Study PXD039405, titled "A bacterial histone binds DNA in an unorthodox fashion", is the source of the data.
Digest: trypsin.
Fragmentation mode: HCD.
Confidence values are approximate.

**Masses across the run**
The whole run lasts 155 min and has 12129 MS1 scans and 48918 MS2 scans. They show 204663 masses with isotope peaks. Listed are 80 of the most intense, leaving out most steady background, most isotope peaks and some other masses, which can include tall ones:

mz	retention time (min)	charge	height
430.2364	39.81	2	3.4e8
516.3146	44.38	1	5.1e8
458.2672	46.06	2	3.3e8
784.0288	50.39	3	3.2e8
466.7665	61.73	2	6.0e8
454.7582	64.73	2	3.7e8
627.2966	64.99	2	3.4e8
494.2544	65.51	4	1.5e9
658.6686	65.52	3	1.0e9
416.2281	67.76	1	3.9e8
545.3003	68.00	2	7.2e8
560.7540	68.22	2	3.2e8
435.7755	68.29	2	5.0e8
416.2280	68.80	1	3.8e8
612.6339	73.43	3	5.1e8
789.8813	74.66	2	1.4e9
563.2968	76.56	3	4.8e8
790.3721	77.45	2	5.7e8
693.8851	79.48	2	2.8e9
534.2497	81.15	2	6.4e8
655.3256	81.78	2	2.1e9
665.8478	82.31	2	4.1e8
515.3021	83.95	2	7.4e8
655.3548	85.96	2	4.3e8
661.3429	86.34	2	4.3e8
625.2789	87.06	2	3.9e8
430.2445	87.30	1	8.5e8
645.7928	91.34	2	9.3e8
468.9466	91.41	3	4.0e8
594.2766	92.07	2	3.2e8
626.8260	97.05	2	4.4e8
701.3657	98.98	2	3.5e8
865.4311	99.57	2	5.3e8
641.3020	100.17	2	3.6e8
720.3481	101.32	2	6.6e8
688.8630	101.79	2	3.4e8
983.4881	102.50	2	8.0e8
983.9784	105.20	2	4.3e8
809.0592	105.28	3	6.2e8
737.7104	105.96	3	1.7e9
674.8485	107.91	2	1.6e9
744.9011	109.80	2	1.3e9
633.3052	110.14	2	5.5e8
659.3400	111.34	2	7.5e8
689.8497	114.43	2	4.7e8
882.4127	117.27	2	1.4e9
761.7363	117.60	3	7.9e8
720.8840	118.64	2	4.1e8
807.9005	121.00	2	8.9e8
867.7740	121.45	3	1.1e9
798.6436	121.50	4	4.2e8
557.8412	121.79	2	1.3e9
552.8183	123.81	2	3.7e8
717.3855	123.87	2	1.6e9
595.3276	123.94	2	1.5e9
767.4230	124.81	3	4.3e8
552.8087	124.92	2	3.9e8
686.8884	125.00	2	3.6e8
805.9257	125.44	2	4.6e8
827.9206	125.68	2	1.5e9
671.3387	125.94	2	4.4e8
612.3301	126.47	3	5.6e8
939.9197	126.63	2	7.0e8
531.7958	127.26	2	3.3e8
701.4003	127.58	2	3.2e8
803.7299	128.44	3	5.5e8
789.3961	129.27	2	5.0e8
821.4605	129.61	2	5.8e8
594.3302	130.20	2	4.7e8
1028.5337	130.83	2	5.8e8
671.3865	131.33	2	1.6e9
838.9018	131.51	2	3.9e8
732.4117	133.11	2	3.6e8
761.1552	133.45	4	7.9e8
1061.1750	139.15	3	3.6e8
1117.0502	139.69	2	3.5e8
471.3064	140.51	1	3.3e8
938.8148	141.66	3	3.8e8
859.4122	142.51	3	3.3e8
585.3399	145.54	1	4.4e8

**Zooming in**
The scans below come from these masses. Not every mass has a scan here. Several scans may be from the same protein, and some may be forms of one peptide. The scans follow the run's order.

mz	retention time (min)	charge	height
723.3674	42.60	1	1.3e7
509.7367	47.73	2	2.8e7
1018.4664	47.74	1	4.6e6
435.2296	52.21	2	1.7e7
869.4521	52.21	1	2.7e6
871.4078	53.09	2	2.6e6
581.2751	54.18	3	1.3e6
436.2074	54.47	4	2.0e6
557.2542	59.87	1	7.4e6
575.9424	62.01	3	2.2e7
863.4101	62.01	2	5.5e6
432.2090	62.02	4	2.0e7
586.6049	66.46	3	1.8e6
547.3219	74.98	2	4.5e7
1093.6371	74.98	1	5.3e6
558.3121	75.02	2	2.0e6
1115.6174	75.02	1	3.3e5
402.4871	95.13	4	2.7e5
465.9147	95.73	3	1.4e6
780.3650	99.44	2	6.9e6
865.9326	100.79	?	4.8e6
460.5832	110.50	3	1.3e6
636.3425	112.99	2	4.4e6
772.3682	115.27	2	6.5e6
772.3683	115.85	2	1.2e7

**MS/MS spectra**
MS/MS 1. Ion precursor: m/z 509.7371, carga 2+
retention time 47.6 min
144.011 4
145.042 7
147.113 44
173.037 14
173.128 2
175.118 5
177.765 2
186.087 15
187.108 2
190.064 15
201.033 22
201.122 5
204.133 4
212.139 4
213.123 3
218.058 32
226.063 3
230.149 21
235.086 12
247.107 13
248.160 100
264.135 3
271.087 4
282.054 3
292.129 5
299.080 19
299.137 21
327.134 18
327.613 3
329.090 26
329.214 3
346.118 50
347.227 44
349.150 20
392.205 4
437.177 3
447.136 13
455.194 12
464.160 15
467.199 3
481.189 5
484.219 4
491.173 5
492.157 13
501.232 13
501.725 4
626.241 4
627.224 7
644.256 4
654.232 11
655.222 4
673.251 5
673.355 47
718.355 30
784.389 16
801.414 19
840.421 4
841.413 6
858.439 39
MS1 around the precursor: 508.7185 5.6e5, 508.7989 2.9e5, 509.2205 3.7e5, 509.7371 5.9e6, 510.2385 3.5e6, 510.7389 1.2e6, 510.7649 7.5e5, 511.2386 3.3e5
Assignment: C(+57.02)GQYYVTK
Reliability: very strong
Could also be: nothing close
Labelled peaks: 248.160 is y2, 346.118 is b3, 673.355 is y5, 347.227 is y3, 147.113 is y1, 858.439 is y7, 218.058 is b2, 329.090 is b3-NH3, 299.137 is YY-CO internal, 230.149 is y2-H2O, 349.150 is GQY internal, 801.414 is y6, 327.134 is YY internal, 784.389 is y6-NH3, 190.064 is a2, 186.087 is GQ internal, 492.157 is b4-NH3, 455.194 is QYY internal, 654.232 is b5-H2O, 841.413 is y7-NH3, 491.173 is b4-H2O, 292.129 is QY internal, 201.122 is VT internal, 655.222 is b5-NH3, 392.205 is y6-H2O²⁺, 840.421 is y7-H2O, 329.214 is y3-H2O, 264.135 is QY-CO internal, 173.128 is VT-CO internal

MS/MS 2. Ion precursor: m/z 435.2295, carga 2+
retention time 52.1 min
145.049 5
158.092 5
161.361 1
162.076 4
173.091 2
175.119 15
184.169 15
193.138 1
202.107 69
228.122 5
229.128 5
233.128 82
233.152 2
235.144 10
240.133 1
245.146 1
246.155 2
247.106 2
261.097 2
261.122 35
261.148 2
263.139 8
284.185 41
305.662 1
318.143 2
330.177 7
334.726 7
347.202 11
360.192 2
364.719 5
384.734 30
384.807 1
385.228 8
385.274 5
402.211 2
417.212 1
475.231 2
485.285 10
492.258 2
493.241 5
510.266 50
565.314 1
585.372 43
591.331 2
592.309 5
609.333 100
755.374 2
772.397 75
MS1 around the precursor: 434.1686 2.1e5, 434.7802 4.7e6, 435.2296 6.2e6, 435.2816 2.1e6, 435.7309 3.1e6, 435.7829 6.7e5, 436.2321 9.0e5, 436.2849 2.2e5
Assignment: PYVYTAR
Reliability: very strong
Could also be: nothing close
Labelled peaks: 609.333 is y5, 233.128 is a2, 772.397 is y6, 510.266 is y4, 261.122 is b2, 175.119 is y1, 347.202 is y3, 235.144 is YV-CO internal, 263.139 is YV internal, 330.177 is y3-NH3, 493.241 is y4-NH3, 158.092 is y1-NH3, 229.128 is y2-NH3, 592.309 is y5-NH3, 246.155 is y2, 755.374 is y6-NH3, 360.192 is b3, 173.091 is TA internal, 492.258 is y4-H2O

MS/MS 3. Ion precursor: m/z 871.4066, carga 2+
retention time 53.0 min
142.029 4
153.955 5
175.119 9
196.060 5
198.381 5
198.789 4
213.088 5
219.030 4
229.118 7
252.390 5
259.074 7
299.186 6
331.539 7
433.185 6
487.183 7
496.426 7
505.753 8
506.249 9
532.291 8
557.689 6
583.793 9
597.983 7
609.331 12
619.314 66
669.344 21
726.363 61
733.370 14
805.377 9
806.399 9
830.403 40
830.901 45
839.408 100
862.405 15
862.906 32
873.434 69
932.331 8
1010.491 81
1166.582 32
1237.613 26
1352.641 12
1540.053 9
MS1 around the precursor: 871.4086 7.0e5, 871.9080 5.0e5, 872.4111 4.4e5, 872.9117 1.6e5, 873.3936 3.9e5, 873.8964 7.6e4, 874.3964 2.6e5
Assignment: EM(+15.99)LDAGVHFGHQTQR
Reliability: very strong
Could also be: nothing close
Labelled peaks: 839.408 is precursor-CH4SO²⁺, 1010.491 is y8, 873.434 is y7, 619.314 is y11²⁺, 726.363 is y6, 1166.582 is y10, 1237.613 is y11, 669.344 is y5, 862.405 is precursor-H2O²⁺, 733.370 is y13²⁺, 1352.641 is y12, 175.119 is y1, 583.793 is y10²⁺, 505.753 is y8²⁺, 532.291 is y4, 487.183 is b4-H2O, 259.074 is b2-H2O, 229.118 is LD internal, 213.088 is b2-CH4SO

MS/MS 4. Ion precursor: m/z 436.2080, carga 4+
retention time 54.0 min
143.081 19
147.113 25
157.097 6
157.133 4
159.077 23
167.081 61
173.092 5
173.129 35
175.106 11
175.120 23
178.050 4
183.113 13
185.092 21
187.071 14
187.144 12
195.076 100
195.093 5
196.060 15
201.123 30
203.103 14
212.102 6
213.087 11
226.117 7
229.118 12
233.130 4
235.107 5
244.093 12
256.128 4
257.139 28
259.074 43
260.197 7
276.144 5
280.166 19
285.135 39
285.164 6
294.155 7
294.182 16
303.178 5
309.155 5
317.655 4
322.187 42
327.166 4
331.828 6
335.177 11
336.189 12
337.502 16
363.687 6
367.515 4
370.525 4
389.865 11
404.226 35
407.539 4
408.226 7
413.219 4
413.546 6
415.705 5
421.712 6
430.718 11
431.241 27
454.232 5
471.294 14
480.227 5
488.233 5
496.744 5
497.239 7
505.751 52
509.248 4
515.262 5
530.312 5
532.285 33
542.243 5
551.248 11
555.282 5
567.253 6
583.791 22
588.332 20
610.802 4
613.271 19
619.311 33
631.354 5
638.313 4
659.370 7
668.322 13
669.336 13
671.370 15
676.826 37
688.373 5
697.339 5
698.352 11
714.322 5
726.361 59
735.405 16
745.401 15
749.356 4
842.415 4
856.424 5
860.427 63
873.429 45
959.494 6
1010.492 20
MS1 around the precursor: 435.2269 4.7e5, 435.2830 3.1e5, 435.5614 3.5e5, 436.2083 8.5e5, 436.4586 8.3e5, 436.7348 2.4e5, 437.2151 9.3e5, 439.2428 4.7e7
The same neutral mass as scan 3, at another charge. Recurring here: scan 3's y4, y5, y6, y7, y8, y8²⁺, y10²⁺ and y11²⁺.
Assignment: EM(+15.99)LDAGVHFGHQTQR
Reliability: very strong
Could also be: nothing close
Labelled peaks: 726.361 is y6, 505.751 is y8²⁺, 873.429 is y7, 259.074 is b2-H2O, 676.826 is y12²⁺, 404.226 is y3, 532.285 is y4, 619.311 is y11²⁺, 175.120 is y1, 583.791 is y10²⁺, 1010.492 is y8, 337.502 is y8³⁺, 669.336 is y5, 668.322 is y12-NH3²⁺, 244.093 is DAG internal, 213.087 is b2-CH4SO, 335.177 is y5²⁺, 294.155 is GVH internal, 497.239 is y8-NH3²⁺, 363.687 is y6²⁺, 555.282 is y9²⁺, 496.744 is y8-H2O²⁺, 515.262 is y4-NH3, 714.322 is b7-H2O, 303.178 is y2, 413.219 is y11³⁺, 610.802 is y11-NH3²⁺, 370.525 is y9³⁺

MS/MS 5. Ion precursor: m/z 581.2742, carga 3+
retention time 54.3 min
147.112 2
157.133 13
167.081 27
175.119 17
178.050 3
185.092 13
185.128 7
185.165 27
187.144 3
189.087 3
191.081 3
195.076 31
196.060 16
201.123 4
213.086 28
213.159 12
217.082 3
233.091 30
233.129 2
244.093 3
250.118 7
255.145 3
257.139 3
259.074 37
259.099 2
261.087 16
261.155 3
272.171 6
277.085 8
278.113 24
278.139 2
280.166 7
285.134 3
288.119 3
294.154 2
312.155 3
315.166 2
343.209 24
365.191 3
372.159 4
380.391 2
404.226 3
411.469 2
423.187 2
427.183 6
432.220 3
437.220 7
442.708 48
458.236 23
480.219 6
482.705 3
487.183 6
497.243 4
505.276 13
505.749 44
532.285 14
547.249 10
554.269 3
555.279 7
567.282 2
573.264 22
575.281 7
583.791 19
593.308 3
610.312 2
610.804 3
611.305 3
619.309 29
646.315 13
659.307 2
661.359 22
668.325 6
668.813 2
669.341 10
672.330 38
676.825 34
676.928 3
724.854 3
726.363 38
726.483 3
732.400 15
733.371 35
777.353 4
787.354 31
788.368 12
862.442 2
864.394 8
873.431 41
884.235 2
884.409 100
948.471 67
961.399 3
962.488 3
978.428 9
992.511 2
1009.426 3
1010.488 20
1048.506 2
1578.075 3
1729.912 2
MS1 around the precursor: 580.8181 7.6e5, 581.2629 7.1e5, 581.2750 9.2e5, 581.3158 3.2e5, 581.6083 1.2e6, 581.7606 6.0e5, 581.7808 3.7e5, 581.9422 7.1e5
Same neutral mass as scan 3, at another charge. The peaks in common include scan 3's y5, y6, y7, y8, y8²⁺, y10²⁺, y11²⁺ and y13²⁺.
Assignment: EM(+15.99)LDAGVHFGHQTQR
Reliability: very strong
Could also be: nothing close
Labelled peaks: 505.749 is y8²⁺, 873.431 is y7, 726.363 is y6, 259.074 is b2-H2O, 733.371 is y13²⁺, 676.825 is y12²⁺, 619.309 is y11²⁺, 213.086 is b2-CH4SO, 1010.488 is y8, 583.791 is y10²⁺, 175.119 is y1, 532.285 is y4, 669.341 is y5, 277.085 is b2, 437.220 is y7²⁺, 555.279 is y9²⁺, 487.183 is b4-H2O, 668.325 is b7-CH4SO, 372.159 is b3-H2O, 611.305 is y11-NH3²⁺ iso1, 244.093 is DAG internal, 404.226 is y3, 610.804 is y11-NH3²⁺, 724.854 is y13-NH3²⁺, 365.191 is AGVH internal, 294.154 is GVH internal, 610.312 is y11-H2O²⁺
Probable second peptide in the scan: YNPDVDDAPR (2+, m/z 581.26): 272.171 is y2, 278.113 is b2, 343.209 is y3, 458.236 is y4, 573.264 is y5, 672.330 is y6, 787.354 is y7, 884.409 is y8

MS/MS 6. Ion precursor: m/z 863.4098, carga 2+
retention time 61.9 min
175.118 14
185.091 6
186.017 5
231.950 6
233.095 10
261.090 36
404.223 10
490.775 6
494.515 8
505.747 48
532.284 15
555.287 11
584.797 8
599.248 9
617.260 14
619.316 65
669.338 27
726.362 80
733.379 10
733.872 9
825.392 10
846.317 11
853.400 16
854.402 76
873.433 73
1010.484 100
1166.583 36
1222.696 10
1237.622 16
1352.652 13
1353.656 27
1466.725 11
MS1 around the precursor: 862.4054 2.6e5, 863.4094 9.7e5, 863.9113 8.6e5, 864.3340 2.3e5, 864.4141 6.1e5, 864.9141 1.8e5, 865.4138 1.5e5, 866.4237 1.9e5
Relative to scan 3, the neutral mass is about 15.99 Da lighter. The peaks in common include scan 3's y7, y8, y8²⁺, y10, y11, y11²⁺, y12 and y13²⁺.
Assignment: EMLDAGVHFGHQTQR
Reliability: very strong
Could also be: nothing close
Labelled peaks: 1010.484 is y8, 726.362 is y6, 854.402 is precursor-H2O²⁺, 873.433 is y7, 619.316 is y11²⁺, 505.747 is y8²⁺, 261.090 is b2, 1166.583 is y10, 669.338 is y5, 853.400 is b8, 1237.622 is y11, 532.284 is y4, 175.118 is y1, 617.260 is b6, 1352.652 is y12, 555.287 is y9²⁺, 404.223 is y3, 233.095 is a2, 733.379 is y13²⁺, 825.392 is a8, 599.248 is b6-H2O

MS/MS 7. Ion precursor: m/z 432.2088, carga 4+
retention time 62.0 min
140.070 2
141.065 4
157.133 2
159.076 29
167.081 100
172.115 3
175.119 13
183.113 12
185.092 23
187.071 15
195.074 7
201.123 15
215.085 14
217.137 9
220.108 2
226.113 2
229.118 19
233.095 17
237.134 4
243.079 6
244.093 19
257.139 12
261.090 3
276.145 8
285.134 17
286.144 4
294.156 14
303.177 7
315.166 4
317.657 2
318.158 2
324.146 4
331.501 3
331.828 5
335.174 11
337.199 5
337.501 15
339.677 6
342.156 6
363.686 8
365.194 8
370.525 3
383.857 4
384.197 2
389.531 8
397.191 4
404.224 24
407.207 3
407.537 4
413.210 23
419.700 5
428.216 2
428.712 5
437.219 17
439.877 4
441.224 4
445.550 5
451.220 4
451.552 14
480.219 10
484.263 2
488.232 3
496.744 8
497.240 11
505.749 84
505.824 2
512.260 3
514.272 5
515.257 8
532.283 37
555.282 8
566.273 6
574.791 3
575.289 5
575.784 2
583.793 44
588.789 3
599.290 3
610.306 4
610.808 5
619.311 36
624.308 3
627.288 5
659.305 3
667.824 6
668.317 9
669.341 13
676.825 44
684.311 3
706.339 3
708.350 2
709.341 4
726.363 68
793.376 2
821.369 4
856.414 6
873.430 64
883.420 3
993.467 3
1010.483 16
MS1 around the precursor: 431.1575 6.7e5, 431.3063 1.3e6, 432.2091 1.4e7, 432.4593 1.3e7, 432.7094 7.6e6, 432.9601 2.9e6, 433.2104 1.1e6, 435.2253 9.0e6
Same neutral mass as scan 6, at another charge and at about the same time. The peaks in common include that scan's y4, y5, y6, y7, y8, y8²⁺, y9²⁺ and y11²⁺.
Assignment: EMLDAGVHFGHQTQR
Reliability: very strong
Could also be: nothing close
Labelled peaks: 505.749 is y8²⁺, 726.363 is y6, 873.430 is y7, 676.825 is y12²⁺, 583.793 is y10²⁺, 532.283 is y4, 619.311 is y11²⁺, 159.076 is DA-CO internal, 404.224 is y3, 413.210 is y11³⁺, 229.118 is LD internal, 244.093 is DAG internal, 437.219 is y7²⁺, 233.095 is a2, 285.134 is HF internal, 1010.483 is y8, 187.071 is DA internal, 201.123 is LD-CO internal, 337.501 is y8³⁺, 451.552 is y12³⁺, 294.156 is GVH internal, 669.341 is y5, 175.119 is y1, 257.139 is HF-CO internal, 497.240 is y8-NH3²⁺, 335.174 is y5²⁺, 668.317 is y12-NH3²⁺, 555.282 is y9²⁺, 515.257 is y4-NH3, 363.686 is y6²⁺, 496.744 is y8-H2O²⁺, 365.194 is AGVH internal, 389.531 is y10³⁺, 303.177 is y2, 667.824 is y12-H2O²⁺, 243.079 is b2-H2O, 342.156 is HFG internal, 514.272 is y4-H2O, 610.808 is y11-H2O²⁺ iso1, 575.289 is y10-H2O²⁺ iso1, 237.134 is VH internal, 441.224 is GVHF internal, 610.306 is y11-H2O²⁺, 709.341 is y6-NH3, 574.791 is y10-H2O²⁺, 993.467 is y8-NH3, 370.525 is y9³⁺, 261.090 is b2, 428.216 is y7-H2O²⁺, 708.350 is y6-H2O

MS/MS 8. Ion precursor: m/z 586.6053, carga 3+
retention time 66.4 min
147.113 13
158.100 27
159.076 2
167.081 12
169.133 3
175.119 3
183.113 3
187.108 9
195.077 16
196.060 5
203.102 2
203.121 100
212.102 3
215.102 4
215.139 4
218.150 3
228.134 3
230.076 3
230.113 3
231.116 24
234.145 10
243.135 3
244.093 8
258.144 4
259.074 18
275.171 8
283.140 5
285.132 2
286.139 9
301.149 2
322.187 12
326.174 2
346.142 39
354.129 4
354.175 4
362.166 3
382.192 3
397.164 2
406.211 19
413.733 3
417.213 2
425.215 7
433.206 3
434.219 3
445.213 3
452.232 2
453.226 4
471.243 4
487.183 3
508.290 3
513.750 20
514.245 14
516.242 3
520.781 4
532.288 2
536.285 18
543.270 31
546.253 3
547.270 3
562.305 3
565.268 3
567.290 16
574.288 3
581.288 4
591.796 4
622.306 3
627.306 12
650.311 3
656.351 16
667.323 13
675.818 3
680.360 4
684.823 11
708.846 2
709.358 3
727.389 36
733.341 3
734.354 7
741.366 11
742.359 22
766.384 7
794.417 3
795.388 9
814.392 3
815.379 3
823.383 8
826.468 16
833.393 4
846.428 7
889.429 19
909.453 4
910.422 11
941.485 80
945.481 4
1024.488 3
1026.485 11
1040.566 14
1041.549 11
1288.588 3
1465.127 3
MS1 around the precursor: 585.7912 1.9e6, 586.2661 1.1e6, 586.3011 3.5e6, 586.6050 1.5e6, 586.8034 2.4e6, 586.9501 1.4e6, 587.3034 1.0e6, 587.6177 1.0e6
Relative to scan 4, the neutral mass is about 15.99 Da heavier. Shared peaks include scan 4's y1 and y4. Moved by the same mass, divided by the ion's charge: scan 4's y6 to 742.359, y7 to 889.429, y8 to 1026.485, y8²⁺ to 513.750, y10²⁺ to 591.796.
Assignment: EM(+15.99)LDAGVHFGH(+15.99)QTQR
Reliability: moderate
Could also be: nothing close
Labelled peaks: 742.359 is y6, 513.750 is y8²⁺, 889.429 is y7, 259.074 is b2-H2O, 667.323 is y5-H2O, 627.306 is y11²⁺, 741.366 is y13²⁺, 1026.485 is y8, 684.823 is y12²⁺, 591.796 is y10²⁺, 175.119 is y1, 675.818 is y12-H2O²⁺, 487.183 is b4-H2O, 445.213 is y7²⁺, 326.174 is b3-CH4SO, 532.288 is y4

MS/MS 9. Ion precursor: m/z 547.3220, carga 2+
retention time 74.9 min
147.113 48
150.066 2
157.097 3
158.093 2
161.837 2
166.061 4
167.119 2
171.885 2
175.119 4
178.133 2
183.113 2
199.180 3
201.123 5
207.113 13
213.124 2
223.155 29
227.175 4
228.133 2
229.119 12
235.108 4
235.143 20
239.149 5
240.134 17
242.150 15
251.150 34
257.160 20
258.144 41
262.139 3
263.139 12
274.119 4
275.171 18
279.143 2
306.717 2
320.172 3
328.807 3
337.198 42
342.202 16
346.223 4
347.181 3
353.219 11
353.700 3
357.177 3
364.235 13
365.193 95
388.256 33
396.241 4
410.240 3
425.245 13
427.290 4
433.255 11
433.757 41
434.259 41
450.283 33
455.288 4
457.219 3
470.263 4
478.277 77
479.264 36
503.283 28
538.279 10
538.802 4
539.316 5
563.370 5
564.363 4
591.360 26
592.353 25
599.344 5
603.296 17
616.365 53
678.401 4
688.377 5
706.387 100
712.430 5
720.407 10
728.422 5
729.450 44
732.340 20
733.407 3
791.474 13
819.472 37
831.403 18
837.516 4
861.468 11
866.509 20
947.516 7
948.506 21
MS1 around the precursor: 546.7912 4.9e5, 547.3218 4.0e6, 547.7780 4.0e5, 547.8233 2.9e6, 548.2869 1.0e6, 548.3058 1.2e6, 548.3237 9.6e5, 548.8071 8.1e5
Assignment: GGIHIIDLQK
Reliability: very strong
Could also be: nothing close
Labelled peaks: 706.387 is b7, 365.193 is b4, 478.277 is b5, 616.365 is y5, 147.113 is y1, 729.450 is y6, 337.198 is a4, 258.144 is y2-NH3, 434.259 is y7²⁺ iso1, 433.757 is y7²⁺, 819.472 is b8, 479.264 is HIID internal, 251.150 is IH internal, 450.283 is a5, 388.256 is y3, 223.155 is IH-CO internal, 503.283 is y4, 591.360 is b6, 866.509 is y7, 257.160 is y2-H2O, 275.171 is y2, 342.202 is IID internal, 242.150 is LQ internal, 364.235 is IHI internal, 425.245 is y7-NH3²⁺, 791.474 is a8, 229.119 is ID internal, 201.123 is ID-CO internal, 599.344 is y5-NH3, 712.430 is y6-NH3, 688.377 is b7-H2O, 563.370 is a6, 538.802 is precursor-NH3²⁺, 227.175 is II internal, 455.288 is IIDL internal, 470.263 is IDLQ internal, 410.240 is b8²⁺, 347.181 is b4-H2O, 353.700 is b7²⁺, 199.180 is II-CO internal, 357.177 is DLQ internal, 228.133 is b3

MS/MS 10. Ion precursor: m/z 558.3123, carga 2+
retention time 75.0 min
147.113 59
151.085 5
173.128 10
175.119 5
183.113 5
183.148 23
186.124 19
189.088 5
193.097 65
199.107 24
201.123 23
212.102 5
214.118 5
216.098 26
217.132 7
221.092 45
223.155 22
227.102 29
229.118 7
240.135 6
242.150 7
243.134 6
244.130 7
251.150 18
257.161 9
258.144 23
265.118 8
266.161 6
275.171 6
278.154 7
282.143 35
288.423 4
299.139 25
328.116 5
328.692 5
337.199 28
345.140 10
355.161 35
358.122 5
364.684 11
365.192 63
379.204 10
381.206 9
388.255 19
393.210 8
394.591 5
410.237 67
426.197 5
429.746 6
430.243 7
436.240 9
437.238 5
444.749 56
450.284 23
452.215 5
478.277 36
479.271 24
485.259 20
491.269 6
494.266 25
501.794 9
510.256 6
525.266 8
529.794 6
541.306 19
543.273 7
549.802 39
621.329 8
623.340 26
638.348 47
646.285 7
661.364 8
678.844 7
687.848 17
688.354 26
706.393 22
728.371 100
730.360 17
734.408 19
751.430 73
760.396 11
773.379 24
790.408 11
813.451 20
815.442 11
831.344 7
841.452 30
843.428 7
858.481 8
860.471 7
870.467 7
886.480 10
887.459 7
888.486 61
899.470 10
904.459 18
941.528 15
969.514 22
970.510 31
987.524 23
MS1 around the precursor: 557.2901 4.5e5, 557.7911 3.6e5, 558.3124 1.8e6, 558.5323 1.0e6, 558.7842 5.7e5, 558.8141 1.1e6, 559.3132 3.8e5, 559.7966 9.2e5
Compared with scan 9, the neutral mass is about 21.98 Da heavier. The peaks in common include that scan's b4, b5, y1, y2 and y3. Moved by the same mass, divided by the ion's charge: that scan's b7 to 728.371, b7²⁺ to 364.684, b8 to 841.452, y4 to 525.266, y5 to 638.348.
Assignment: GGIHIIDLQK plus a sodium ion in place of a proton (+21.982 Da), site not determined
Reliability: strong
Could also be: nothing close
Labelled peaks: 728.371 is b7, 751.430 is y6, 365.192 is b4, 888.486 is y7, 147.113 is y1, 444.749 is y7²⁺, 638.348 is y5, 549.802 is precursor-NH3²⁺, 478.277 is b5, 841.452 is b8, 337.199 is a4, 450.284 is a5, 258.144 is y2-NH3, 969.514 is b9, 485.259 is b9²⁺, 734.408 is y6-NH3, 388.255 is y3, 364.684 is b7²⁺, 436.240 is y7-NH3²⁺, 257.161 is y2-H2O, 525.266 is y4, 621.329 is y5-NH3, 275.171 is y2

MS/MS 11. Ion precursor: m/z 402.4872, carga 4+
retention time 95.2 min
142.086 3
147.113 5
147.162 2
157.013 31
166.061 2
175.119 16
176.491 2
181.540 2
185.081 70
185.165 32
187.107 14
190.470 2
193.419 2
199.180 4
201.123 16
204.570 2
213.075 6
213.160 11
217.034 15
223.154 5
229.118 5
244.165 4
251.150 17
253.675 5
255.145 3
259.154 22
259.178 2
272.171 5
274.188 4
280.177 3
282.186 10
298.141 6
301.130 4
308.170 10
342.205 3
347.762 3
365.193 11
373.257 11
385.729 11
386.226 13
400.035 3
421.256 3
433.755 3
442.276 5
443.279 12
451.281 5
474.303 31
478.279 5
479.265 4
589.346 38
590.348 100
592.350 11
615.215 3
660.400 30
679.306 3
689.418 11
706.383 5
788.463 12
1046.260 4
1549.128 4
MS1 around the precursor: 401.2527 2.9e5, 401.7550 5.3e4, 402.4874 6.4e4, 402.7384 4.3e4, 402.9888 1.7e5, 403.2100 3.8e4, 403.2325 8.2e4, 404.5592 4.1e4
Against scan 9, the neutral mass is about 513.29 Da heavier. Recurring here: that scan's b4, b5 and b7. Moved by the same mass: that scan's y1 to 660.400 (y5 here), y2 to 788.463 (y6 here).
Assignment: GGIHIIDLQK(+58.01)TVVR
Reliability: moderate
Could also be: nothing close
Labelled peaks: 474.303 is y4, 660.400 is y5, 175.119 is y1, 386.226 is y6-NH3²⁺, 788.463 is y6, 373.257 is y3, 365.193 is b4, 385.729 is y6-H2O²⁺, 308.170 is GIH internal, 478.279 is b5, 706.383 is b7, 442.276 is y7-H2O²⁺, 451.281 is y7²⁺, 274.188 is y2, 421.256 is GIHI internal, 342.205 is IID internal

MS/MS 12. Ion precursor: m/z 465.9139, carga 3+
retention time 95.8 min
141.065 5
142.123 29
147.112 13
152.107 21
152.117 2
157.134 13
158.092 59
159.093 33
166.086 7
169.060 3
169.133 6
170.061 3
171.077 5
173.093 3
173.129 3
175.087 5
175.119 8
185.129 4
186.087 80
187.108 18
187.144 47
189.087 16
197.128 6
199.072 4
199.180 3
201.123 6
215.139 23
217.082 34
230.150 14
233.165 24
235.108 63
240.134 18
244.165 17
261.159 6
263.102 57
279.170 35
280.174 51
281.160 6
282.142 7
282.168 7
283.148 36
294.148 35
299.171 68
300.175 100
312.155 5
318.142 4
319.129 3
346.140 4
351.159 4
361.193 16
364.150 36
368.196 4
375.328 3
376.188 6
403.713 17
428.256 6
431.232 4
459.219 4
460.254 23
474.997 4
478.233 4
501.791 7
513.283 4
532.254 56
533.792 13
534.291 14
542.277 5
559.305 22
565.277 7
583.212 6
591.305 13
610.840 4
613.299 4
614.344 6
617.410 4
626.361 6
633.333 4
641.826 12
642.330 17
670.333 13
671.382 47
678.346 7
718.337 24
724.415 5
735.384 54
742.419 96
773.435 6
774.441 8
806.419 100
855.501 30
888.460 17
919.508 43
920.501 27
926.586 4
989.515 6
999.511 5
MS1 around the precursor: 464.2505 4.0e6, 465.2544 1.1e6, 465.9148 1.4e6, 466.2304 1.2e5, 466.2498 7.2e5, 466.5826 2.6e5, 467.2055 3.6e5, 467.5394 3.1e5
Assignment: LTDFLAGIRDM(+15.99)K
Reliability: very strong
Could also be: nothing close
Labelled peaks: 806.419 is y7, 742.419 is y7-CH4SO, 532.254 is IRDM(+15.99) internal, 735.384 is y6, 671.382 is y6-CH4SO, 187.144 is a2, 919.508 is y8, 364.150 is TDF internal, 294.148 is y2, 855.501 is y8-CH4SO, 215.139 is b2, 460.254 is y8²⁺, 559.305 is y10-CH4SO²⁺, 403.713 is y7²⁺, 642.330 is y11²⁺ iso1, 534.291 is y9²⁺ iso1, 230.150 is y2-CH4SO, 533.792 is y9²⁺, 147.112 is y1, 591.305 is y10²⁺, 641.826 is y11²⁺, 565.277 is y4, 501.791 is y9-CH4SO²⁺, 428.256 is y8-CH4SO²⁺, 376.188 is DFL internal, 197.128 is b2-H2O, 312.155 is b3-H2O, 346.140 is TDF-H2O internal, 459.219 is b4-H2O, 368.196 is y6²⁺

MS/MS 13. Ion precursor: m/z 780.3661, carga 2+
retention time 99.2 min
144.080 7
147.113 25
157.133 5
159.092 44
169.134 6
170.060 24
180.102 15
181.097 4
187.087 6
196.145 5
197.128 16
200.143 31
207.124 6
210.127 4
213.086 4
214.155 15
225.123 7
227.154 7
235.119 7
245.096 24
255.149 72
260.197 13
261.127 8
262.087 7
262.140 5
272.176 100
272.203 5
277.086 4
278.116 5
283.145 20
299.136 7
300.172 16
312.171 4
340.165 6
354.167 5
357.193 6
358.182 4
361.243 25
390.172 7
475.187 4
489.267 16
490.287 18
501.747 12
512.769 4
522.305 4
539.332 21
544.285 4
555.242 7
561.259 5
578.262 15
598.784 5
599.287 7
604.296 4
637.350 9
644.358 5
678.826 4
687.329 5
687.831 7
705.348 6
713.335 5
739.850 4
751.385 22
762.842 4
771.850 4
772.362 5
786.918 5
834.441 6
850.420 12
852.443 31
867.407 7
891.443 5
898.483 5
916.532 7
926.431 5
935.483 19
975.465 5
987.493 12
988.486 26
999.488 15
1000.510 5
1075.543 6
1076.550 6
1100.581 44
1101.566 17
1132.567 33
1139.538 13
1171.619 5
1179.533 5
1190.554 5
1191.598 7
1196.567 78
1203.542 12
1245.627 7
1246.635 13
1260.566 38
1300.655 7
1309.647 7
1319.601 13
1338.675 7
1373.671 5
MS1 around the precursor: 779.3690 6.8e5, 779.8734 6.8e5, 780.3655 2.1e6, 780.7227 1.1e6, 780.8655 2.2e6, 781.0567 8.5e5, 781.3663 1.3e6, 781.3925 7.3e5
Assignment: WLGGM(+15.99)M(+15.99)TNFETIK
Reliability: very strong
Could also be: nothing close
Labelled peaks: 272.176 is a2, 1196.567 is y11-CH4SO, 159.092 is imm(W), 1260.566 is y11, 852.443 is y7, 361.243 is y3, 147.113 is y1, 751.385 is y6, 935.483 is y8-CH4SO, 490.287 is y4, 300.172 is b2, 999.488 is y8, 1139.538 is y10-CH4SO, 260.197 is y2, 1203.542 is y10, 637.350 is y5, 1309.647 is y12-CH4SO, 262.087 is GGM(+15.99) internal, 687.831 is y12²⁺ iso1, 357.193 is b3, 834.441 is y7-H2O, 1373.671 is y12, 687.329 is y12²⁺, 561.259 is b5, 678.826 is y12-NH3²⁺, 771.850 is precursor-NH3²⁺

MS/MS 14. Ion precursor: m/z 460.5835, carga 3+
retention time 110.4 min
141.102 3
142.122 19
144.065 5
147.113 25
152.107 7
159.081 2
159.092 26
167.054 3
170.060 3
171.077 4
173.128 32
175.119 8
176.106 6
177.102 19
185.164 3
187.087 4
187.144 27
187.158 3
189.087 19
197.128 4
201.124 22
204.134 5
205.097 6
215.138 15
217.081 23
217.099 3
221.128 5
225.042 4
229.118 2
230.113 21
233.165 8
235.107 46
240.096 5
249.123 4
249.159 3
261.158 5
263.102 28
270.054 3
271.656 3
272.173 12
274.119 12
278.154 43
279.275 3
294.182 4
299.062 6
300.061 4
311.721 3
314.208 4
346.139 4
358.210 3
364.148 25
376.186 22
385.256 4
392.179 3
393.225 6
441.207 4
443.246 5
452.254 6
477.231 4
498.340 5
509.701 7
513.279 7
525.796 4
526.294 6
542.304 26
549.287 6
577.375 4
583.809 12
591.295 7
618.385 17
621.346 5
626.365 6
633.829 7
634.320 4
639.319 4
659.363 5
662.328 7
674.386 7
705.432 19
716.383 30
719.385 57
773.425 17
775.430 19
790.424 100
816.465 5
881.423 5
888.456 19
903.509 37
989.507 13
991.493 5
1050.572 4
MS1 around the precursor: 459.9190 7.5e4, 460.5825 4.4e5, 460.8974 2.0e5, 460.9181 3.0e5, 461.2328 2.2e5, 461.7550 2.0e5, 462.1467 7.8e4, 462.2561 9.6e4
Against scan 12, this peptide measures about 15.99 Da lighter. Recurring here: that scan's b2 and y1. Moved by the same mass: scan 12's y2 to 278.154, y4 to 549.287, y6 to 719.385, y7 to 790.424, y8 to 903.509.
Assignment: LTDFLAGIRDMK
Reliability: very strong
Could also be: nothing close
Labelled peaks: 790.424 is y7, 719.385 is y6, 278.154 is y2, 903.509 is y8, 187.144 is a2, 147.113 is y1, 364.148 is TDF internal, 376.186 is DFL internal, 215.138 is b2, 633.829 is y11²⁺, 452.254 is y8²⁺, 549.287 is y4, 443.246 is y8-H2O²⁺, 525.796 is y9²⁺, 1050.572 is y9, 477.231 is b4, 346.139 is TDF-H2O internal, 197.128 is b2-H2O

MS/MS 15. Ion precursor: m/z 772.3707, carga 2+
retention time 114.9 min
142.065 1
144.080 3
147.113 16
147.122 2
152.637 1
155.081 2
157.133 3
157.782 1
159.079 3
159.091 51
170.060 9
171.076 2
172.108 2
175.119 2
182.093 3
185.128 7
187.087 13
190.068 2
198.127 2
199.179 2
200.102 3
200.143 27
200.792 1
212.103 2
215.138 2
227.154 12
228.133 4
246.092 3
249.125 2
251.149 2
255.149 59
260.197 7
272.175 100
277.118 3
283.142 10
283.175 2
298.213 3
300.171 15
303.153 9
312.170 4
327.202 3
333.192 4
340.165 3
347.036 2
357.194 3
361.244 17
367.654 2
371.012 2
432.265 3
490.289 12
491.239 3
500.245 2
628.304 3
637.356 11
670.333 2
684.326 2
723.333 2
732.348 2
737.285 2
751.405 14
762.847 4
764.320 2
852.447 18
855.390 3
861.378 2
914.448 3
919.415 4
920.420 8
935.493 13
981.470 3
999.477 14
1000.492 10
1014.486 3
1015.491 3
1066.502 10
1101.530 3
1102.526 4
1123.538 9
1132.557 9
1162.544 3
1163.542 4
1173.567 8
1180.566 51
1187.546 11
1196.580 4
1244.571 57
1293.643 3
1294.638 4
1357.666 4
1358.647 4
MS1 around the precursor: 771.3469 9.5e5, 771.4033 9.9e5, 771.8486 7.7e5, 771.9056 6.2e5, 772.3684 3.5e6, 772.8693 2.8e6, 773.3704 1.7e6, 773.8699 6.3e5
Relative to scan 13, the neutral mass is about 15.99 Da lighter. Recurring here: scan 13's b3, y1, y2, y3, y4, y5, y7 and y8. Shifted by that mass: scan 13's y10 to 1187.546, y11 to 1244.571, y12 to 1357.666.
Assignment: WLGGMM(+15.99)TNFETIK
Reliability: very strong
Could also be: nothing close
Labelled peaks: 272.175 is a2, 1244.571 is y11, 1180.566 is y11-CH4SO, 159.091 is imm(W), 852.447 is y7, 361.244 is y3, 147.113 is y1, 300.171 is b2, 999.477 is y8, 751.405 is y6, 490.289 is y4, 1187.546 is y10, 637.356 is y5, 260.197 is y2, 228.133 is LGG internal, 1357.666 is y12, 491.239 is y8-H2O²⁺, 246.092 is GGM internal, 981.470 is y8-H2O, 357.194 is b3, 277.118 is FE internal, 215.138 is TI internal, 500.245 is y8²⁺, 670.333 is y12-H2O²⁺, 249.125 is FE-CO internal

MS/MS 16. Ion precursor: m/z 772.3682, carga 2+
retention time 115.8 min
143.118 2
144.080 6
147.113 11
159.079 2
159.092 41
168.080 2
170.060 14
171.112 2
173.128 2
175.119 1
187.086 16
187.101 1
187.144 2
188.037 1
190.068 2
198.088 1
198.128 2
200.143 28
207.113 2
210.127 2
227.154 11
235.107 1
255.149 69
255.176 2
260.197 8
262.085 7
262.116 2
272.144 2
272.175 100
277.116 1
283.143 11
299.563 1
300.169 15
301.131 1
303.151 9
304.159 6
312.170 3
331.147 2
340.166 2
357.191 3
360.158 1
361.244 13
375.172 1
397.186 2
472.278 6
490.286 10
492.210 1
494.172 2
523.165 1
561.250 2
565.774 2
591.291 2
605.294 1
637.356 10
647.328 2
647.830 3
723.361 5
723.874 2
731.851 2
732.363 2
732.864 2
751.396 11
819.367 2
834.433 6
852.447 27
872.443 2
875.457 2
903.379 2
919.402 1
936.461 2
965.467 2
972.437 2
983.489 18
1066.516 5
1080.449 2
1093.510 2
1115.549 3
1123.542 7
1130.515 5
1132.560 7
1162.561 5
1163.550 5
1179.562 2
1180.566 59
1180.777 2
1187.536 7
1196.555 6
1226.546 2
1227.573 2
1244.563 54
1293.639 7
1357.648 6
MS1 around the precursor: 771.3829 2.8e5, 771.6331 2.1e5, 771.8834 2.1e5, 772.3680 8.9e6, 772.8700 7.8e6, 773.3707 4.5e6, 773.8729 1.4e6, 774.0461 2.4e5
The same precursor as scan 15. A modification may sit on another residue here, which would move the fragments between the two sites. The peaks in common include scan 15's y3, y4, y5, y6, y7, y10, y11 and y12.
Assignment: WLGGM(+15.99)MTNFETIK
Reliability: very strong
Could also be: nothing close
Labelled peaks: 272.175 is a2, 1180.566 is y11-CH4SO, 1244.563 is y11, 159.092 is imm(W), 852.447 is y7, 983.489 is y8, 300.169 is b2, 361.244 is y3, 751.396 is y6, 147.113 is y1, 490.286 is y4, 637.356 is y5, 260.197 is y2, 262.085 is GGM(+15.99) internal, 1123.542 is y10-CH4SO, 1187.536 is y10, 834.433 is y7-H2O, 1357.648 is y12, 472.278 is y4-H2O, 1066.516 is y9-CH4SO, 1130.515 is y9, 357.191 is b3, 1226.546 is y11-H2O, 965.467 is y8-H2O, 143.118 is LG-CO internal, 494.172 is M(+15.99)MTN internal, 561.250 is b5, 262.116 is NF internal, 171.112 is LG internal, 492.210 is TNFE internal, 375.172 is LGGM(+15.99) internal, 277.116 is FE internal

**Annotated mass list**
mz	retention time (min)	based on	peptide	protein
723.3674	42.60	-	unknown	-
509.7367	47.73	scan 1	C(+57.02)GQYYVTK	rpsB
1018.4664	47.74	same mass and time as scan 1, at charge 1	C(+57.02)GQYYVTK	rpsB
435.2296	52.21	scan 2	PYVYTAR	rpsB
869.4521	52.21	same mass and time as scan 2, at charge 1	PYVYTAR	rpsB
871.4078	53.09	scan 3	EM(+15.99)LDAGVHFGHQTQR	rpsB
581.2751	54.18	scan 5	EM(+15.99)LDAGVHFGHQTQR	rpsB
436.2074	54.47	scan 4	EM(+15.99)LDAGVHFGHQTQR	rpsB
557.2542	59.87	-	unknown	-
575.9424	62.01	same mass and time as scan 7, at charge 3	EMLDAGVHFGHQTQR	rpsB
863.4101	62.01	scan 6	EMLDAGVHFGHQTQR	rpsB
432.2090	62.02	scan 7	EMLDAGVHFGHQTQR	rpsB
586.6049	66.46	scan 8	EM(+15.99)LDAGVHFGH(+15.99)QTQR (uncertain)	rpsB, if the peptide is right
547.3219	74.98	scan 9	GGIHIIDLQK	rpsB
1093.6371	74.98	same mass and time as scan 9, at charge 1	GGIHIIDLQK	rpsB
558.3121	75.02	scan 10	GGIHIIDLQK with a sodium ion in place of a proton (+21.982 Da); the site is not settled	rpsB
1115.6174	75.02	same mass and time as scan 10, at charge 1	GGIHIIDLQK with a sodium ion in place of a proton (+21.982 Da); the site is not settled	rpsB
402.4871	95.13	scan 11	GGIHIIDLQK(+58.01)TVVR (uncertain)	rpsB, if the peptide is right
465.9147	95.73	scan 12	LTDFLAGIRDM(+15.99)K	rpsB
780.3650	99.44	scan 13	WLGGM(+15.99)M(+15.99)TNFETIK	rpsB
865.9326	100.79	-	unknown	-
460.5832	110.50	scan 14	LTDFLAGIRDMK	rpsB
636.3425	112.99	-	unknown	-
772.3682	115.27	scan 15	WLGGMM(+15.99)TNFETIK	rpsB
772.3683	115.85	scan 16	WLGGM(+15.99)MTNFETIK	rpsB

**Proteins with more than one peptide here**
- Scans 1, 2, 3, 4, 5, 6, 7, 9, 10, 12, 13, 14, 15 and 16: 6 peptides of Small ribosomal subunit protein uS2 (rpsB, Q6MGY6). These scans cover residues 8-22, 29-45, 87-94, 96-108 and 144-155 of its 313 residues. Scans 8 and 11 may belong here too.